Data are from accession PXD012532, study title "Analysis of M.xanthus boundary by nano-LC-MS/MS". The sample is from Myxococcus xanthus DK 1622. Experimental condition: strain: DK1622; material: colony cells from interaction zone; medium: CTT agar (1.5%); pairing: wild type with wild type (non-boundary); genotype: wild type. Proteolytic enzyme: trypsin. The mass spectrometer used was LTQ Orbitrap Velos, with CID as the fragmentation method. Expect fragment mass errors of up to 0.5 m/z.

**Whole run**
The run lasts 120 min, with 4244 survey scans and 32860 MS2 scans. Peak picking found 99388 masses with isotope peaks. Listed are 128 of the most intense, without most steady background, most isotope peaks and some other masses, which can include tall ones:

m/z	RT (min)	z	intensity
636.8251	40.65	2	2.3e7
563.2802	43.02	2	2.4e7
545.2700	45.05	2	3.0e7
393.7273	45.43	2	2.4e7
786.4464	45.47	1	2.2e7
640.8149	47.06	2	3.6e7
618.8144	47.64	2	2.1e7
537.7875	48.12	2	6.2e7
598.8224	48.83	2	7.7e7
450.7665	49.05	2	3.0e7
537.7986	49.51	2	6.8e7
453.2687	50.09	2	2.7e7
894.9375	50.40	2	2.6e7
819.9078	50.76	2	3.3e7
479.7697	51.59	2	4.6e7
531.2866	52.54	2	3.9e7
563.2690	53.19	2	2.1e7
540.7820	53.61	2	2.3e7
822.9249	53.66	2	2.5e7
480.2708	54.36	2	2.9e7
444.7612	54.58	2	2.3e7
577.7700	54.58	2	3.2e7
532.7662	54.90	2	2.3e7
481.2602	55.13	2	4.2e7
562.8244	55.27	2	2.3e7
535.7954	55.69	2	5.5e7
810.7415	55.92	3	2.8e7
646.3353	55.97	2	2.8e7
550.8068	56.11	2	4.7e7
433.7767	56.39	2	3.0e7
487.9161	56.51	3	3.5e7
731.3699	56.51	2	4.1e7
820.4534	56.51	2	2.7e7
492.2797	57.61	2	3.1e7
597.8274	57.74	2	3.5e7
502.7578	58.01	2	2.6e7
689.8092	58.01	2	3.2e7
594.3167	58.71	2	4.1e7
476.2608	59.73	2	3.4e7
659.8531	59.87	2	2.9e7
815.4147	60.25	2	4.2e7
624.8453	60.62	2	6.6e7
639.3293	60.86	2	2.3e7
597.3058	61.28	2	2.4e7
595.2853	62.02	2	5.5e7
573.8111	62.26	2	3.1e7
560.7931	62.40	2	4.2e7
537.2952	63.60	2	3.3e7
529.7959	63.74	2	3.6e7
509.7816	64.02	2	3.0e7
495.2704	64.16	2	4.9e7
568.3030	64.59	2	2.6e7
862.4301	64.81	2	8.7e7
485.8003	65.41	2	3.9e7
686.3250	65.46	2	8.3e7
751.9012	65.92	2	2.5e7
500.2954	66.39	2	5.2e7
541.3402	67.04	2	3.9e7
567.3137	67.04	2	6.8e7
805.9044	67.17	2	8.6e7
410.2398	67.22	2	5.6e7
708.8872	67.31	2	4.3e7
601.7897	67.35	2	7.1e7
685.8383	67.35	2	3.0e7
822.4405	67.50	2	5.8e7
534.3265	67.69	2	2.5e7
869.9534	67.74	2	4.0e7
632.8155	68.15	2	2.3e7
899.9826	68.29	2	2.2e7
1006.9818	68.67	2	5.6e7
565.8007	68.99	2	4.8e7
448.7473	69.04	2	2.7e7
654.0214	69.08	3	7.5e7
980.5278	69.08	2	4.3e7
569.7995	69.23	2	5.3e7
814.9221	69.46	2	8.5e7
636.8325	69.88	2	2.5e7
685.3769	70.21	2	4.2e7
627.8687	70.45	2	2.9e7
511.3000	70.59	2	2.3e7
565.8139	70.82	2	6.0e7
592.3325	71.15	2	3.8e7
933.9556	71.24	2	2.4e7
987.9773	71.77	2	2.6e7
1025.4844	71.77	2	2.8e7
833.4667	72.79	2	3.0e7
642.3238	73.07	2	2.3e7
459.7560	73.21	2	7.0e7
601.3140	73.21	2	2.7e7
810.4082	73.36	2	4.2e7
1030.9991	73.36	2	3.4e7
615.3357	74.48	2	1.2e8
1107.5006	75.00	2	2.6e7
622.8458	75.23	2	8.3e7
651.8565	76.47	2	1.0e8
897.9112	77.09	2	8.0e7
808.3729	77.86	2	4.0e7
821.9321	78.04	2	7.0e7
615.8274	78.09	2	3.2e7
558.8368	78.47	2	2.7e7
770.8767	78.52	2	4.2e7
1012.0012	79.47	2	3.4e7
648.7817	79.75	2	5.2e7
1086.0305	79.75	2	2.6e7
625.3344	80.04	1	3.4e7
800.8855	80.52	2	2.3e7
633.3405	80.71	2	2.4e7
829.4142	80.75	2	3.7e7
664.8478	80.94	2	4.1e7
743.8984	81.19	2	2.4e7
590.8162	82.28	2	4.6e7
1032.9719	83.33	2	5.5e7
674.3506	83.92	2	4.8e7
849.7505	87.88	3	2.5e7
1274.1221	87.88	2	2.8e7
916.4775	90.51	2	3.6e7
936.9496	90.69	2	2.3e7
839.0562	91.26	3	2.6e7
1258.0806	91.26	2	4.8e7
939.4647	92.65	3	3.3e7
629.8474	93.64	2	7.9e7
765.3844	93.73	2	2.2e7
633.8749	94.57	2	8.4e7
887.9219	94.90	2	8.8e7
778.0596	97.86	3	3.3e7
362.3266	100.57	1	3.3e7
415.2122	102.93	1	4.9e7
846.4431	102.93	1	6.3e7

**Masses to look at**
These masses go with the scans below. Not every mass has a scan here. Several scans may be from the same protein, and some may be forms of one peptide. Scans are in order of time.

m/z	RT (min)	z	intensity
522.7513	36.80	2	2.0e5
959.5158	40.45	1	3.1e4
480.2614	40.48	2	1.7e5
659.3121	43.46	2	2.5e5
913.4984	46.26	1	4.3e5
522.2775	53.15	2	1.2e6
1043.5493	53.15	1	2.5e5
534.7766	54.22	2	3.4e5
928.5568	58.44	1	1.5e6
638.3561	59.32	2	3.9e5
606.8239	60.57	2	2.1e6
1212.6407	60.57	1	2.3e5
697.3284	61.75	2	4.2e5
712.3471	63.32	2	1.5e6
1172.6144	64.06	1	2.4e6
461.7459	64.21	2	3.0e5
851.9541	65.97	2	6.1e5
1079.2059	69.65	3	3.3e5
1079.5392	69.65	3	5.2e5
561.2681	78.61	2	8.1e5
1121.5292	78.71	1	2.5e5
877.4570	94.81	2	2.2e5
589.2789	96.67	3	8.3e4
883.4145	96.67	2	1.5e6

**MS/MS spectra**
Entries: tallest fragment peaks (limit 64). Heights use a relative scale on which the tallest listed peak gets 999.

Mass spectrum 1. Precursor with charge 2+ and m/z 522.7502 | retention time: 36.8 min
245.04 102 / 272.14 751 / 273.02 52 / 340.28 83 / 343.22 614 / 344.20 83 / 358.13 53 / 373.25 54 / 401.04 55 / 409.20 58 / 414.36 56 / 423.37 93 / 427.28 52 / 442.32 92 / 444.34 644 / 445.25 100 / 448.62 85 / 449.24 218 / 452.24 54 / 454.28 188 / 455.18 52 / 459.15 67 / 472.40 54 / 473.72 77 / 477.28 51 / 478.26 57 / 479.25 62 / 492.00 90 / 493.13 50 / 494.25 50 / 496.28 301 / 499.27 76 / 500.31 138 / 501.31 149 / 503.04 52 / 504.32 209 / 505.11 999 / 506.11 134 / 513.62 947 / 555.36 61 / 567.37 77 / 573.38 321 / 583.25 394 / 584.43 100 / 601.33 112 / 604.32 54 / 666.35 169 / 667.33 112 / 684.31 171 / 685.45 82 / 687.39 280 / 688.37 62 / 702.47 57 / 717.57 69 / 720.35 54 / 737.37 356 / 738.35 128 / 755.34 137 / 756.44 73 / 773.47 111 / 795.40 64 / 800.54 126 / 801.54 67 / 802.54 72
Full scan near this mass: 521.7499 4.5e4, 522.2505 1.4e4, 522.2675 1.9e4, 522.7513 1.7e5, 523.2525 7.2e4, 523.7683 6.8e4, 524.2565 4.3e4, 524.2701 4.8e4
Peak assignments: 272.14 = y2+ +PR, 343.22 = y3+ +A, 444.34 = y4+ +T, 573.38 = y5+ +E, 687.39 = y6+ +N, 800.54 = y7+ +L, 245.04 = b2+ +ED, 358.13 = b3+ +L, 472.40 = b4+ +N, 601.33 = b5+ +E, 702.47 = b6+ +T, 773.47 = b7+ +A, 427.28 = y4-NH3+, 555.36 = y5-H2O+, 340.28 = b3-H2O+, 454.28 = b4-H2O+, 684.31 = b6-H2O+, 755.34 = b7-H2O+, 513.62 = precursor-H2O++, 445.25 = y4+ M+1, 685.45 = b6-H2O+ M+1, 688.37 = y6+ M+1, 801.54 = y7+ M+1
Potential peptides: {"EDLNETAPR": "99%"}
Source protein: Glutamine--tRNA ligase (glnS, Q1D9U0)

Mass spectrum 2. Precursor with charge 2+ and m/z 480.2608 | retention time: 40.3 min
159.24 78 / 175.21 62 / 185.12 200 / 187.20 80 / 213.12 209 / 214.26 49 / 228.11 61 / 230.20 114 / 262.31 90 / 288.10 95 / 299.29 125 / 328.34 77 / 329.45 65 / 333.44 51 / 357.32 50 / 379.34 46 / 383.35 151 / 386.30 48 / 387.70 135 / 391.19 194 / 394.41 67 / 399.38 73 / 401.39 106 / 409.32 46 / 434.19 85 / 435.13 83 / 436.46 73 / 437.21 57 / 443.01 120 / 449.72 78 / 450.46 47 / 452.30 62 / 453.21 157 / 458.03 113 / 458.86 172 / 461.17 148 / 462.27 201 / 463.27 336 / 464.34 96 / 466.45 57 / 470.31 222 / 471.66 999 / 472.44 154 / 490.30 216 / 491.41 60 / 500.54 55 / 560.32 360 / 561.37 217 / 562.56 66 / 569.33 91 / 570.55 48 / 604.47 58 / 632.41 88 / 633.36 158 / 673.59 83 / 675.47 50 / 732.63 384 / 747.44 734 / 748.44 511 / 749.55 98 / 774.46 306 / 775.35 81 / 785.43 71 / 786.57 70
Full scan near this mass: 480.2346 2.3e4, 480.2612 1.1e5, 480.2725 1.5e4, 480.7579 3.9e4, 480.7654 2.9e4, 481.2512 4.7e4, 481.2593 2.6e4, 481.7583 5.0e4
Peak assignments: 175.21 = y1+ +R, 262.31 = y2+ +S, 391.19 = y3+ +E, 490.30 = y4+ +V, 561.37 = y5+ +A, 632.41 = y6+ +A, 747.44 = y7+ +D, 213.12 = b2+ +LV, 328.34 = b3+ +D, 399.38 = b4+ +A, 470.31 = b5+ +A, 569.33 = b6+ +V, 785.43 = b8+ +ES, 452.30 = b5-H2O+, 185.12 = a2+, 471.66 = precursor-H2O++, 491.41 = y4+ M+1, 562.56 = y5+ M+1
Potential peptides: {"LVDAAVESR": "99%"}
Source protein: Glutamine--tRNA ligase (glnS, Q1D9U0)

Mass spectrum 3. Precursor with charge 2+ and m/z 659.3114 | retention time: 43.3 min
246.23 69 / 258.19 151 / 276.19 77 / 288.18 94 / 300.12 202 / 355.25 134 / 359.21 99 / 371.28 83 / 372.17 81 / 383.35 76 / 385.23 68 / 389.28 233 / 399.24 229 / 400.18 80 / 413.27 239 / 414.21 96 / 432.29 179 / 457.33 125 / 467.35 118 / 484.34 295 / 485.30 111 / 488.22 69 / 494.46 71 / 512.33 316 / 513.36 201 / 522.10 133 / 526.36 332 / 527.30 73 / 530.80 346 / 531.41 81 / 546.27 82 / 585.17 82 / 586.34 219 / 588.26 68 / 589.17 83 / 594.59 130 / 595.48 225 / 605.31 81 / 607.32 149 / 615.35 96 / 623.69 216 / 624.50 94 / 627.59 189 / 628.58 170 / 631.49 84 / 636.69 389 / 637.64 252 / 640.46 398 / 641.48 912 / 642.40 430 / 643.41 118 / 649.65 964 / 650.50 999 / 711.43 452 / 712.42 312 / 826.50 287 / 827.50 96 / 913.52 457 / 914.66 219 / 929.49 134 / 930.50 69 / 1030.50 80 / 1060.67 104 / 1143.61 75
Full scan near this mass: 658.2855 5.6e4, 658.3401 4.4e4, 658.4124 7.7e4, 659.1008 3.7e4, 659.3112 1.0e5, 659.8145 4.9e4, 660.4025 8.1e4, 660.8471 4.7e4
Peak assignments: 288.18 = y2+ +LR, 389.28 = y3+ +T, 526.36 = y4+ +H, 711.43 = y6+ +GQ, 826.50 = y7+ +D, 913.52 = y8+ +S, 457.33 = y8++, 1060.67 = y9+ +F, 530.80 = y9++, 595.48 = y10++ +E, 258.19 = b3+ +AGE, 607.32 = b6+ +FSD, 929.49 = b9+ +GQH, 1030.50 = b10+ +T, 1143.61 = b11+ +L, 371.28 = y3-H2O+, 650.50 = precursor-H2O++, 527.30 = y4+ M+1, 827.50 = y7+ M+1, 914.66 = y8+ M+1, 930.50 = b9+ M+1
Potential peptides: {"AGEFSDGQHTLR": "99%"}
Source protein: Glutamine--tRNA ligase (glnS, Q1D9U0)

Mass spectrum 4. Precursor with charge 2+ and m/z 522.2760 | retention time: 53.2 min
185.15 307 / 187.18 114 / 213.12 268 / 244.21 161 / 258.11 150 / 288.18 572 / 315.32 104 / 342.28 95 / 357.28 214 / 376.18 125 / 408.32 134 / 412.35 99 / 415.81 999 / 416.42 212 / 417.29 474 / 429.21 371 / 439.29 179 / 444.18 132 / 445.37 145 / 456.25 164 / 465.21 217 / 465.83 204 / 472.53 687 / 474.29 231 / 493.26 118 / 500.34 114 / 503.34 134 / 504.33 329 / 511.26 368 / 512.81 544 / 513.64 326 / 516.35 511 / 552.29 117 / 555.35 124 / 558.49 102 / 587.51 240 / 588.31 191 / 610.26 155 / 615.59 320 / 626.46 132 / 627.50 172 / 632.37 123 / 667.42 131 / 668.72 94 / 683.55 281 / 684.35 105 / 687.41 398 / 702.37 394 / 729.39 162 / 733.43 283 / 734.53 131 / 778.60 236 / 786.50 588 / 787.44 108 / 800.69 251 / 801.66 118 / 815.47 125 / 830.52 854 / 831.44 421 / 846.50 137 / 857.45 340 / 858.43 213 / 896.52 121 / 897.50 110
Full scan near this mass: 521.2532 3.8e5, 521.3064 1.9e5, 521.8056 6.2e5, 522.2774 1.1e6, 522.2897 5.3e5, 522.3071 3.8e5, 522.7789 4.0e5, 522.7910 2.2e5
Peak assignments: 288.18 = y2+ +LR, 417.29 = y3+ +E, 516.35 = y4+ +V, 615.59 = y5+ +V, 729.39 = y6+ +N, 786.50 = y7+ +G, 857.45 = y8+ +A, 187.18 = b2+ +DA, 258.11 = b3+ +A, 429.21 = b5+ +GN, 511.26 = b6-NH3+, 787.44 = y7+ M+1, 858.43 = y8+ M+1
Potential peptides: {"DAAGNVVELR": "99%"}
Source protein: Glutamine--tRNA ligase (glnS, Q1D9U0)

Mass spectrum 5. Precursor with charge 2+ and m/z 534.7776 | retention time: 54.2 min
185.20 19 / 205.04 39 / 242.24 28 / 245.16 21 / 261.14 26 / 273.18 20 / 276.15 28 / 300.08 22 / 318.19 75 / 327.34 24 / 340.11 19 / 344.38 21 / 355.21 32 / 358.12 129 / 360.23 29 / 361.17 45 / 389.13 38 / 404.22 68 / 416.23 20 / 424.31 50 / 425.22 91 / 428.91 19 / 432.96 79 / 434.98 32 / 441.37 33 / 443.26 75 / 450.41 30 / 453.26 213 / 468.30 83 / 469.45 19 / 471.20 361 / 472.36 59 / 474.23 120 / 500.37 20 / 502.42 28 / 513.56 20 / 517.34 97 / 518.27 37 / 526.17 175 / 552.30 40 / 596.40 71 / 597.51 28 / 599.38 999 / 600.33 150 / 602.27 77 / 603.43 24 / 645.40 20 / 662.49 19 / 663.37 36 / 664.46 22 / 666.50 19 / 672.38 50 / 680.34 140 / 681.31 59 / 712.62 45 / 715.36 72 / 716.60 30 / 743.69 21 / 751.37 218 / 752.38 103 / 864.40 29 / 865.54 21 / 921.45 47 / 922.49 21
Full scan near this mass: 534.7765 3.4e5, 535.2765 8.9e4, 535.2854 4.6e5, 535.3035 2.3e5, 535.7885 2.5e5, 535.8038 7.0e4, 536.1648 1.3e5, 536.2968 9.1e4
Peak assignments: 261.14 = y3+ +GGK, 424.31 = y4+ +Y, 552.30 = y5+ +Q, 680.34 = y6+ +Q, 751.37 = y7+ +A, 864.40 = y8+ +L, 921.45 = y9+ +G, 205.04 = b2+ +FG, 318.19 = b3+ +L, 389.13 = b4+ +A, 517.34 = b5+ +Q, 645.40 = b6+ +Q, 922.49 = b9+ +YGG, 663.37 = y6-NH3+, 300.08 = b3-H2O+, 361.17 = a4+, 518.27 = b5+ M+1, 681.31 = y6+ M+1, 752.38 = y7+ M+1
Potential peptides: {"FGLAQQYGGK": "99%"}
Source protein: Glutamine--tRNA ligase (glnS, Q1D9U0)

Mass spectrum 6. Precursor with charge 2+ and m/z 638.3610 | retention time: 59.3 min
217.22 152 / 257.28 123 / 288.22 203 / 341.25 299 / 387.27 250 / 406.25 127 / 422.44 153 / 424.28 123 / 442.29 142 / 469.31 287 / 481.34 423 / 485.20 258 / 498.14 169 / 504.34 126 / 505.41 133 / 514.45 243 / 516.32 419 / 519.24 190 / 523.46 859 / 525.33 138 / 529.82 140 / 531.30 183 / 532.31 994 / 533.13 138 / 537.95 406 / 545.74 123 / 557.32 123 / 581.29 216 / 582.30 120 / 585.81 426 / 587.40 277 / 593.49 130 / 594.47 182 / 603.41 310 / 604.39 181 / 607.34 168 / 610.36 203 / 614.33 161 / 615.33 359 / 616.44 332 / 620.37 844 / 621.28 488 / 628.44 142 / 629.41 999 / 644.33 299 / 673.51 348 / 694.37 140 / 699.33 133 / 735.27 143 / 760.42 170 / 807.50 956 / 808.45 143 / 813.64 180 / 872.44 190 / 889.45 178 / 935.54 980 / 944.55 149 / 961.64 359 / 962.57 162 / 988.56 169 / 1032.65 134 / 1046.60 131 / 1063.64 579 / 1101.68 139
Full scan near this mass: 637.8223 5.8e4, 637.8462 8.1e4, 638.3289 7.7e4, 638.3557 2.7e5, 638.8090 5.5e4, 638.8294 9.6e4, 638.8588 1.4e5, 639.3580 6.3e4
Peak assignments: 288.22 = y2+ +LR, 387.27 = y3+ +V, 516.32 = y4+ +E, 587.40 = y5+ +A, 644.33 = y6+ +G, 807.50 = y7+ +Y, 935.54 = y8+ +Q, 1063.64 = y9+ +Q, 532.31 = y9++, 341.25 = b3+ +VIQ, 469.31 = b4+ +Q, 760.42 = b7+ +YGA, 889.45 = b8+ +E, 988.56 = b9+ +V, 1101.68 = b10+ +L, 1046.60 = y9-NH3+, 614.33 = b5-H2O+, 615.33 = b5-NH3+, 872.44 = b8-NH3+, 629.41 = precursor-H2O++, 808.45 = y7+ M+1
Potential peptides: {"VIQQYGAEVLR": "99%"}
Source protein: Isoleucine--tRNA ligase (ileS, Q1DFE1)

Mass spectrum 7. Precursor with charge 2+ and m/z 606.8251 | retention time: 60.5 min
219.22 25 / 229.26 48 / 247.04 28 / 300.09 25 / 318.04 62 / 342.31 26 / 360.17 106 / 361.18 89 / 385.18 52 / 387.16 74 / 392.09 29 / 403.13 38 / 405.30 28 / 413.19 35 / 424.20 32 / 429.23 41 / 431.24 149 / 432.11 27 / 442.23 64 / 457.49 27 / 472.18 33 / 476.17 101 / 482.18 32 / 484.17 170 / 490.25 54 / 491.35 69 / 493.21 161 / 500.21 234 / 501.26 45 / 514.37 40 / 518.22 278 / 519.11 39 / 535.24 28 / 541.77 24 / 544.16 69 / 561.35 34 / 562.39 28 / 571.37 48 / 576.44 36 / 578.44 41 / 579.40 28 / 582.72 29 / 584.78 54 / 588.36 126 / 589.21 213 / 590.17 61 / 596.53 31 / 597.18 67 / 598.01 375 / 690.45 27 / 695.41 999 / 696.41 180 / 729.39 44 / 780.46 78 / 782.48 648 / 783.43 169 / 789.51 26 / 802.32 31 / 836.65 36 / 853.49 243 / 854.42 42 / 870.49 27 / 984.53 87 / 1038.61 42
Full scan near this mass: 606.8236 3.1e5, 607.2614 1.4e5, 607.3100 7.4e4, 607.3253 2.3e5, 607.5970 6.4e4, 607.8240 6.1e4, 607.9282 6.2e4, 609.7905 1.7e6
Peak assignments: 695.41 = y6+, 782.48 = y7+ +S, 853.49 = y8+ +A, 984.53 = y9+ +M, 493.21 = y9++, 229.26 = b2+ +ID, 360.17 = b3+ +M, 431.24 = b4+ +A, 518.22 = b5+ +S, 729.39 = b7+ +PN, 1038.61 = b10+ +PVL, 413.19 = b4-H2O+, 500.21 = b5-H2O+, 597.18 = b6-H2O+, 403.13 = a4+, 490.25 = a5+, 598.01 = precursor-H2O++, 432.11 = b4+ M+1, 501.26 = b5-H2O+ M+1, 519.11 = b5+ M+1, 696.41 = y6+ M+1, 783.43 = y7+ M+1, 854.42 = y8+ M+1
Potential peptides: {"IDMASPNPVLR": "99%"}
Source protein: Glutamine--tRNA ligase (glnS, Q1D9U0)

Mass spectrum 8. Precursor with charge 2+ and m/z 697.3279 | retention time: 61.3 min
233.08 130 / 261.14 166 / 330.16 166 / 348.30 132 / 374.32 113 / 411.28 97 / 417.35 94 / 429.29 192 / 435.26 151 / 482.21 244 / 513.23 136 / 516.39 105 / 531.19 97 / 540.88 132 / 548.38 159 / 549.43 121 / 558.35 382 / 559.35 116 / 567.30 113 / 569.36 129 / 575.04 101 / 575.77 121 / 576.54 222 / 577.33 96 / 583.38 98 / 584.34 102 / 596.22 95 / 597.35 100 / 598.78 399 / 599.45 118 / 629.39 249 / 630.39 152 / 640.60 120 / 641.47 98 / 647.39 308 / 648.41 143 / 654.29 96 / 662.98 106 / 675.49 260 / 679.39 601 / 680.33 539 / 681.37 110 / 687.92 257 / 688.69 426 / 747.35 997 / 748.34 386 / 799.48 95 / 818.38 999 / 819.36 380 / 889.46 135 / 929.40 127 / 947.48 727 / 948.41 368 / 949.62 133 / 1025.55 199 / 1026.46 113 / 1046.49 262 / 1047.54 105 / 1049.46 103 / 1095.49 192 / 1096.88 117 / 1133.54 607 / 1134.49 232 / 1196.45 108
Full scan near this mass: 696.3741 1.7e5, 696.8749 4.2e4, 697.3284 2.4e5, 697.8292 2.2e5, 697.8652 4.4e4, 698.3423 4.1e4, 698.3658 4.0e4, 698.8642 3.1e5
Peak assignments: 747.35 = y7+, 374.32 = y7++, 818.38 = y8+ +A, 947.48 = y9+ +E, 1046.49 = y10+ +V, 1133.54 = y11+ +S, 567.30 = y11++, 261.14 = b2+ +LF, 348.30 = b3+ +S, 647.39 = b6+ +VEA, 929.40 = y9-H2O+, 330.16 = b3-H2O+, 429.29 = b4-H2O+, 558.35 = b5-H2O+, 629.39 = b6-H2O+, 548.38 = a5+, 688.69 = precursor-H2O++, 559.35 = b5-H2O+ M+1, 648.41 = b6+ M+1, 748.34 = y7+ M+1, 819.36 = y8+ M+1, 948.41 = y9+ M+1, 1047.54 = y10+ M+1, 1134.49 = y11+ M+1
Potential peptides: {"LFSVEAPDADDSK": "99%"}
Source protein: Glutamine--tRNA ligase (glnS, Q1D9U0)

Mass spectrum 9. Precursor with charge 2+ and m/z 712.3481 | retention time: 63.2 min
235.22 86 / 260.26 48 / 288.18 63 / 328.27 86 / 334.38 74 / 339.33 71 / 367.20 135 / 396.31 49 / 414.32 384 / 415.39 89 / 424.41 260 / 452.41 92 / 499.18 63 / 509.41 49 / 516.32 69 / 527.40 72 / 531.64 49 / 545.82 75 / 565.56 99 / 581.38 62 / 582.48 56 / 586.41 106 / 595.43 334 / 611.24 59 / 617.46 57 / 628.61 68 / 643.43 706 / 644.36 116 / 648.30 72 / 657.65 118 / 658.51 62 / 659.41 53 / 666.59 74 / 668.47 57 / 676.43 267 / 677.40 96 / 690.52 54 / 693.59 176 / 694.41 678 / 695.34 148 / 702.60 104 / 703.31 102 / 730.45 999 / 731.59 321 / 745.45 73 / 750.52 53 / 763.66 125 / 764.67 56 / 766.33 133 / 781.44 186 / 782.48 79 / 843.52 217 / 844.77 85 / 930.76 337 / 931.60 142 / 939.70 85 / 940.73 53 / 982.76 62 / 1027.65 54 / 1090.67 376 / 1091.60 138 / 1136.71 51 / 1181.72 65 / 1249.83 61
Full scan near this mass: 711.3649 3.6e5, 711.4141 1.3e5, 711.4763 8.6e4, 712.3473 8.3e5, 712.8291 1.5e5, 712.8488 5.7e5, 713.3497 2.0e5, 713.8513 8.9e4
Peak assignments: 288.18 = y2+ +IR, 643.43 = y5+ +PEE, 730.45 = y6+ +S, 843.52 = y7+ +L, 930.76 = y8+ +S, 1090.67 = y9+ +C[Carbamidomethyl], 545.82 = y9++, 595.43 = y10++ +V, 235.22 = b2+ +AY, 334.38 = b3+ +V, 581.38 = b5+ +C[Carbamidomethyl]S, 694.41 = b6+ +L, 781.44 = b7+ +S, 1136.71 = b10+ +PEE, 586.41 = y10-H2O++, 676.43 = b6-H2O+, 703.31 = precursor-H2O++, 644.36 = y5+ M+1, 677.40 = b6-H2O+ M+1, 695.34 = b6+ M+1, 731.59 = y6+ M+1, 782.48 = b7+ M+1, 931.60 = y8+ M+1, 1091.60 = y9+ M+1
Potential peptides: {"AYVC[Carbamidomethyl]SLSPEEIR": "99%"}
Source protein: Glutamine--tRNA ligase (glnS, Q1D9U0)

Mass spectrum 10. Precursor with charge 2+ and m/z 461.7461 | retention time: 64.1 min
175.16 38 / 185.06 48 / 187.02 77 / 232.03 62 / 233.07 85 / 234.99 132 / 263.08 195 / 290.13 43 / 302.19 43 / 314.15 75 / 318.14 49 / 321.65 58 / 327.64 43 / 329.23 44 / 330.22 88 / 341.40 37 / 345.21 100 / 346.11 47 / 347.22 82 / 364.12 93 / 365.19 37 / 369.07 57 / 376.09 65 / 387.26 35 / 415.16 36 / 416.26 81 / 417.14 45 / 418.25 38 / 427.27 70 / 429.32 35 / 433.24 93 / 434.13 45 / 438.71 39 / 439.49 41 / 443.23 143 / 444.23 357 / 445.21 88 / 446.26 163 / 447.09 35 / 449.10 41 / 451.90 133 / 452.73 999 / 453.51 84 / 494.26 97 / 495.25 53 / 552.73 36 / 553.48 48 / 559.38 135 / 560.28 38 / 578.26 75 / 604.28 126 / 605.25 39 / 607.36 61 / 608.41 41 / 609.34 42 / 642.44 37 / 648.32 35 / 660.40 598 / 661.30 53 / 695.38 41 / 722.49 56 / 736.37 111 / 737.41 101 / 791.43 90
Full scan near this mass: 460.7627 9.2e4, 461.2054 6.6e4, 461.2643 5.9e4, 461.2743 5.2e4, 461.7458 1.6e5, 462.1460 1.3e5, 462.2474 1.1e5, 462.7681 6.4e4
Peak assignments: 175.16 = y1+ +R, 345.21 = y3+ +GL, 446.26 = y4+ +T, 559.38 = y5+ +I, 660.40 = y6+ +T, 791.43 = y7+ +M, 263.08 = b2+ +MM, 364.12 = b3+ +T, 578.26 = b5+ +IT, 429.32 = y4-NH3+, 642.44 = y6-H2O+, 234.99 = a2+, 452.73 = precursor-H2O++, 447.09 = y4+ M+1, 661.30 = y6+ M+1
Potential peptides: {"MMTITGLR": "99%"}
Source protein: Glutamine--tRNA ligase (glnS, Q1D9U0)

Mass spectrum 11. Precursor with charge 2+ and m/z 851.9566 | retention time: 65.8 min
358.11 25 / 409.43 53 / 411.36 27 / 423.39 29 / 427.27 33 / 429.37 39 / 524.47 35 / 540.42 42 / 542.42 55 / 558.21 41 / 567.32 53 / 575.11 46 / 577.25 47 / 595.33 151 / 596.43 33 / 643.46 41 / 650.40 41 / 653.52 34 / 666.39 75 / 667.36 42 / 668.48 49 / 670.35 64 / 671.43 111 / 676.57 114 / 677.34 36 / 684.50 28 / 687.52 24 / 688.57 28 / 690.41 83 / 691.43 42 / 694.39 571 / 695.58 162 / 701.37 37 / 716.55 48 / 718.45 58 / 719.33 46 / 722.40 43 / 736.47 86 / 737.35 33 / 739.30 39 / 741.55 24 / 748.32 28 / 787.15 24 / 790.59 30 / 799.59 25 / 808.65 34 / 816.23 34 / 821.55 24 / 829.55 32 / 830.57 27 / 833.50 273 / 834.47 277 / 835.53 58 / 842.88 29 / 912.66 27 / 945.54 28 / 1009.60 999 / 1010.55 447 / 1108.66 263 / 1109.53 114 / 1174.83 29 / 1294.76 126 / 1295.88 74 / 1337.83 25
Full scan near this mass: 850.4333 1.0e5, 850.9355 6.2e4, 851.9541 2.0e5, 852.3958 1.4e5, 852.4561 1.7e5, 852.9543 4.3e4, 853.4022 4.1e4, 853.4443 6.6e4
Peak assignments: 670.35 = y6+, 741.55 = y7+ +A, 912.66 = y9+ +GN, 1009.60 = y10+ +P, 1108.66 = y11+ +V, 1294.76 = y12+ +W, 716.55 = y13++ +H, 595.33 = b5+, 694.39 = b6+ +V, 577.25 = b5-H2O+, 945.54 = b9-NH3+, 567.32 = a5+, 666.39 = a6+, 596.43 = b5+ M+1, 695.58 = b6+ M+1, 1010.55 = y10+ M+1, 1109.53 = y11+ M+1, 1295.88 = y12+ M+1
Potential peptides: {"GTLHWVPGNAPVAEVR": "99%"}
Source protein: Glutamine--tRNA ligase (glnS, Q1D9U0)

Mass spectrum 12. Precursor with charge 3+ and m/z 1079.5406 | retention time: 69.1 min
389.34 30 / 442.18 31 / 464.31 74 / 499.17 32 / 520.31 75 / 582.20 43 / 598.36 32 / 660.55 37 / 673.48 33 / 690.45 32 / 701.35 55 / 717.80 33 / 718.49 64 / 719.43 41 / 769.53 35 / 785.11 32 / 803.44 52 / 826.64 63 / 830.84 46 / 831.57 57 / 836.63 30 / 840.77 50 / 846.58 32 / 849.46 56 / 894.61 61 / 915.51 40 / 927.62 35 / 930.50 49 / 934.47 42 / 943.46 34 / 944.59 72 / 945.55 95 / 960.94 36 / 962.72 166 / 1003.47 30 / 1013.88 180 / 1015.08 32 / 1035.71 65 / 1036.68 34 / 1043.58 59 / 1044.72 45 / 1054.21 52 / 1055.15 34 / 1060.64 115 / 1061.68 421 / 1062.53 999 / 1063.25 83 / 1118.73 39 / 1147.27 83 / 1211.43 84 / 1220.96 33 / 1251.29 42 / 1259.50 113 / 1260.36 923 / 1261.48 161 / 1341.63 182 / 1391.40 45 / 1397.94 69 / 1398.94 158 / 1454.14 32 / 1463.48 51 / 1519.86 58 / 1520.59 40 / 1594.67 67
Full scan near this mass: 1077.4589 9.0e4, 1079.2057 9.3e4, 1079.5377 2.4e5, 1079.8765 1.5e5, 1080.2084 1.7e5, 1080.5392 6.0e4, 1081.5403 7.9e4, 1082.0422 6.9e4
Peak assignments: 464.31 = y4+, 690.45 = y6+ +PE, 1043.58 = y9+ +PQK, 1054.21 = y18++, 1118.73 = y19++ +Q[Deamidated], 1147.27 = y20++ +G, 1211.43 = y21++ +E, 1260.36 = y22++ +P, 1341.63 = y23++ +Y, 1398.94 = y24++ +N, 1463.48 = y25++ +E, 1519.86 = y26++ +L, 1013.88 = y26+++, 718.49 = b6+, 944.59 = b8+ +PE, 701.35 = b6-NH3+, 1044.72 = y9+ M+1
Potential peptides: {"VVLENYPEGQ[Deamidated]TELLEVQNHPQKPEMGTR": "40%", "VVLENYPEGQTELLEVQ[Deamidated]NHPQKPEMGTR": "20%", "VVLENYPEGQTELLEVQN[Deamidated]HPQKPEMGTR": "20%", "VVLENYPEGQTELLEVQNHPQ[Deamidated]KPEMGTR": "10%"}
Source protein: Glutamine--tRNA ligase (glnS, Q1D9U0)

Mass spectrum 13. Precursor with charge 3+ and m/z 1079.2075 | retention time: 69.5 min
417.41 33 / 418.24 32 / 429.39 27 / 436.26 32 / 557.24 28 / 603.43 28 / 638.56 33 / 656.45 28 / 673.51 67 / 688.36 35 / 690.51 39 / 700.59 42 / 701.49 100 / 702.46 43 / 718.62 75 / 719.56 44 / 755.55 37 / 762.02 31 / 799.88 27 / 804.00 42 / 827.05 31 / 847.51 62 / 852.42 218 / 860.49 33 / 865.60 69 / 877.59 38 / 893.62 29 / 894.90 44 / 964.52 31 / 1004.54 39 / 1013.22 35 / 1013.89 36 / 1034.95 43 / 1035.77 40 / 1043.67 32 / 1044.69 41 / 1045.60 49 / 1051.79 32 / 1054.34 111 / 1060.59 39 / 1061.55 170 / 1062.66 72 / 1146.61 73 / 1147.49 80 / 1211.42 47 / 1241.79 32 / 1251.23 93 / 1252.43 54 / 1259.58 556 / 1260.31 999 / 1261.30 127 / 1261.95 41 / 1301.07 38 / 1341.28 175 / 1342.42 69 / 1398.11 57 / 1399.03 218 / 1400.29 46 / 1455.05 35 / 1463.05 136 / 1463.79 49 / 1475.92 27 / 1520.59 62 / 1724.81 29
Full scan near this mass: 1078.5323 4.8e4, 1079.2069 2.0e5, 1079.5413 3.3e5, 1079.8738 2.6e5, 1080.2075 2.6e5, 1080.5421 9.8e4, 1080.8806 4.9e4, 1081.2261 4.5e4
Peak assignments: 1043.67 = y9+, 1054.34 = y18++, 1146.61 = y20++ +GQ, 1259.58 = y22++ +PE, 1341.28 = y23++ +Y, 1398.11 = y24++ +N, 1463.05 = y25++ +E, 701.49 = b6-NH3+, 702.46 = b6-NH3+ M+1
Potential peptides: {"VVLENYPEGQTELLEVQNHPQKPEMGTR": "90%"}
Source protein: Glutamine--tRNA ligase (glnS, Q1D9U0)

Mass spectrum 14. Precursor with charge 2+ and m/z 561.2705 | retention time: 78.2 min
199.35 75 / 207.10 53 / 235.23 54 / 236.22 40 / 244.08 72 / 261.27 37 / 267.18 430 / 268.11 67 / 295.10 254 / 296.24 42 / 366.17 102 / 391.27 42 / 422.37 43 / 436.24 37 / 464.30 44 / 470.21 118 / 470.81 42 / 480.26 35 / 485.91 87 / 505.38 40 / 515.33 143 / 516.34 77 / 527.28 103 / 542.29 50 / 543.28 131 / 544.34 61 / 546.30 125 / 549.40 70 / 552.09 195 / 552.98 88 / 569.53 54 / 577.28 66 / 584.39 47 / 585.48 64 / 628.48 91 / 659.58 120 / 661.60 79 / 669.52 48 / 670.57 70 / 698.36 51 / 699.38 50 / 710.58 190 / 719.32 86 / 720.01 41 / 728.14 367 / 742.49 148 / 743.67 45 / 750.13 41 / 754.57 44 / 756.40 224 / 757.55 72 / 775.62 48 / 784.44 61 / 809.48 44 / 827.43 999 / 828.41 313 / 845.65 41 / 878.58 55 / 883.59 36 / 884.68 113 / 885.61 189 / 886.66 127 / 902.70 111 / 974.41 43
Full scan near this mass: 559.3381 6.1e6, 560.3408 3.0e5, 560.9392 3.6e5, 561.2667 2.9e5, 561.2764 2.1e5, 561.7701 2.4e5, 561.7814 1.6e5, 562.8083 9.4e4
Peak assignments: 244.08 = y2+ +PK, 391.27 = y3+ +F, 756.40 = y6+ +SDY, 827.43 = y7+ +A, 974.41 = y8+ +F, 295.10 = b2+ +FF, 366.17 = b3+ +A, 878.58 = b7+, 809.48 = y7-H2O+, 267.18 = a2+, 552.09 = precursor-H2O++, 757.55 = y6+ M+1, 828.41 = y7+ M+1
Potential peptides: {"FFASDYFPK": "99%"}
Source protein: Glutamine--tRNA ligase (glnS, Q1D9U0)

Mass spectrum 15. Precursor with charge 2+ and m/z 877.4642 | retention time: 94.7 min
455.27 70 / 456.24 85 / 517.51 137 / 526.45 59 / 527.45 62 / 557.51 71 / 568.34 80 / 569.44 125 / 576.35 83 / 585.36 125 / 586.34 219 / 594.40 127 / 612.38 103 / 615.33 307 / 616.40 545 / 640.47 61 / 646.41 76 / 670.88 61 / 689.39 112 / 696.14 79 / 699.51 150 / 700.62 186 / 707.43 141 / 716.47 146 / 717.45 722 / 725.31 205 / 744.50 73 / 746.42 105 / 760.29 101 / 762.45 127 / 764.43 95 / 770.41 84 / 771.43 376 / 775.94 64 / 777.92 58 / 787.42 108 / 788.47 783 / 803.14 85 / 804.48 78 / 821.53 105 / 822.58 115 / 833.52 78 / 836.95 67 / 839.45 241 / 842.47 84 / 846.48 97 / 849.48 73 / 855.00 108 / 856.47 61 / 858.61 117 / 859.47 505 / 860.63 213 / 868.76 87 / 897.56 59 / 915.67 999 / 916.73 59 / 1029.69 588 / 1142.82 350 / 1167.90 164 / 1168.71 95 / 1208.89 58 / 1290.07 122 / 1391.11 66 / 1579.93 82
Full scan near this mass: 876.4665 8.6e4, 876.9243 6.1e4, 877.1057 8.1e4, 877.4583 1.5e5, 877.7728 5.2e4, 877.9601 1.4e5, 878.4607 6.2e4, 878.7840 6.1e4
Peak assignments: 517.51 = y4+, 717.45 = y6+ +SL, 915.67 = y8+ +PT, 1029.69 = y9+ +N, 1142.82 = y10+ +L, 1290.07 = y11+ +F, 1391.11 = y12+ +T, 696.14 = y12++, 612.38 = b5+, 725.31 = b6+ +L, 839.45 = b7+ +N, 1579.93 = b14+, 699.51 = y6-H2O+, 700.62 = y6-NH3+, 897.56 = y8-H2O+, 594.40 = b5-H2O+, 707.43 = b6-H2O+, 821.53 = b7-H2O+, 822.58 = b7-NH3+, 868.76 = precursor-H2O++, 916.73 = y8+ M+1
Potential peptides: {"DFTTFLNPTSLQTLR": "99%"}
Source protein: Glutamine--tRNA ligase (glnS, Q1D9U0)

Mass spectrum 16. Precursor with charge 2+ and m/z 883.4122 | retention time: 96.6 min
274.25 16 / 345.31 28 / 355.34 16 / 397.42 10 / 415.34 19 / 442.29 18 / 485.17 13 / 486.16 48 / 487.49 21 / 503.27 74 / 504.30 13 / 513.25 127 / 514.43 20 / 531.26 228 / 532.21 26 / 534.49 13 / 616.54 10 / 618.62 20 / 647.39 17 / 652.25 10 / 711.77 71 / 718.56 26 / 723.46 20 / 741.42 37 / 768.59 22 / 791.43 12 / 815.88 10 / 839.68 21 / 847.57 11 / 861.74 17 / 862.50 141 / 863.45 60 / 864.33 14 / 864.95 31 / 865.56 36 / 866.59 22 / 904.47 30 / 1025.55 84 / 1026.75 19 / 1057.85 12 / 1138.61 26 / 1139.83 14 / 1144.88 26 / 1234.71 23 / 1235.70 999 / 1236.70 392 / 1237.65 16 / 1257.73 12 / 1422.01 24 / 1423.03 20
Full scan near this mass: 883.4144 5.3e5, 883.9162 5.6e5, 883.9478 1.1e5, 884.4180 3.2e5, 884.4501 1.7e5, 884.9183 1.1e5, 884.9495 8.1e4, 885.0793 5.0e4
Peak assignments: 862.50 = y7+, 1025.55 = y8+ +Y, 1138.61 = y9+ +I, 1235.70 = y10+ +P, 345.31 = b4+, 531.26 = b5+ +W, 741.42 = b7+ +PI, 904.47 = b8+ +Y, 513.25 = b5-H2O+, 723.46 = b7-H2O+, 503.27 = a5+, 514.43 = b5-H2O+ M+1, 532.21 = b5+ M+1, 863.45 = y7+ M+1, 1026.75 = y8+ M+1, 1236.70 = y10+ M+1
Potential peptides: {"TGDAWPIYPLYDFAH": "99%"}
Source protein: Glutamine--tRNA ligase (glnS, Q1D9U0)

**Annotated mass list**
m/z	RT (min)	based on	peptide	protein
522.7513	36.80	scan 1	EDLNETAPR	glnS
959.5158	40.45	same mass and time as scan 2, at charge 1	LVDAAVESR	glnS
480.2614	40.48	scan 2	LVDAAVESR	glnS
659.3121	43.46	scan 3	AGEFSDGQHTLR	glnS
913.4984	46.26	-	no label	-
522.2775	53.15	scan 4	DAAGNVVELR	glnS
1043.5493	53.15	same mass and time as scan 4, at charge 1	DAAGNVVELR	glnS
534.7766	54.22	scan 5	FGLAQQYGGK	glnS
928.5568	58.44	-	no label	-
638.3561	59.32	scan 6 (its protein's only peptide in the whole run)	VIQQYGAEVLR	ileS (rests on one peptide)
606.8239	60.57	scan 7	IDMASPNPVLR	glnS
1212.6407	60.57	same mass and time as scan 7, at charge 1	IDMASPNPVLR	glnS
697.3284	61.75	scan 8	LFSVEAPDADDSK	glnS
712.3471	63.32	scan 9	AYVC[Carbamidomethyl]SLSPEEIR	glnS
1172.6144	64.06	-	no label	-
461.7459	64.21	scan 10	MMTITGLR	glnS
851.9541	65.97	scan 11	GTLHWVPGNAPVAEVR	glnS
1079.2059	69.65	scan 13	VVLENYPEGQTELLEVQNHPQKPEMGTR	glnS
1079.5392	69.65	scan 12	VVLENYPEGQ[Deamidated]TELLEVQNHPQKPEMGTR (site uncertain)	glnS
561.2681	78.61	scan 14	FFASDYFPK	glnS
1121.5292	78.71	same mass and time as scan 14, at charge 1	FFASDYFPK	glnS
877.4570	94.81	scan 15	DFTTFLNPTSLQTLR	glnS
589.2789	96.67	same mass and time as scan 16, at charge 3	TGDAWPIYPLYDFAH	glnS
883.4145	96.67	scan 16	TGDAWPIYPLYDFAH	glnS

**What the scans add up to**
- Scans 1, 2, 3, 4, 5, 7, 8, 9, 10, 11, 12, 13, 14, 15 and 16: 14 peptides of Glutamine--tRNA ligase (glnS, Q1D9U0). These scans cover residues 54-63, 100-108, 122-133, 165-176, 179-189, 204-218, 293-300, 336-344, 354-381, 429-438, 458-473, 478-505 and 513-521 of its 562 residues.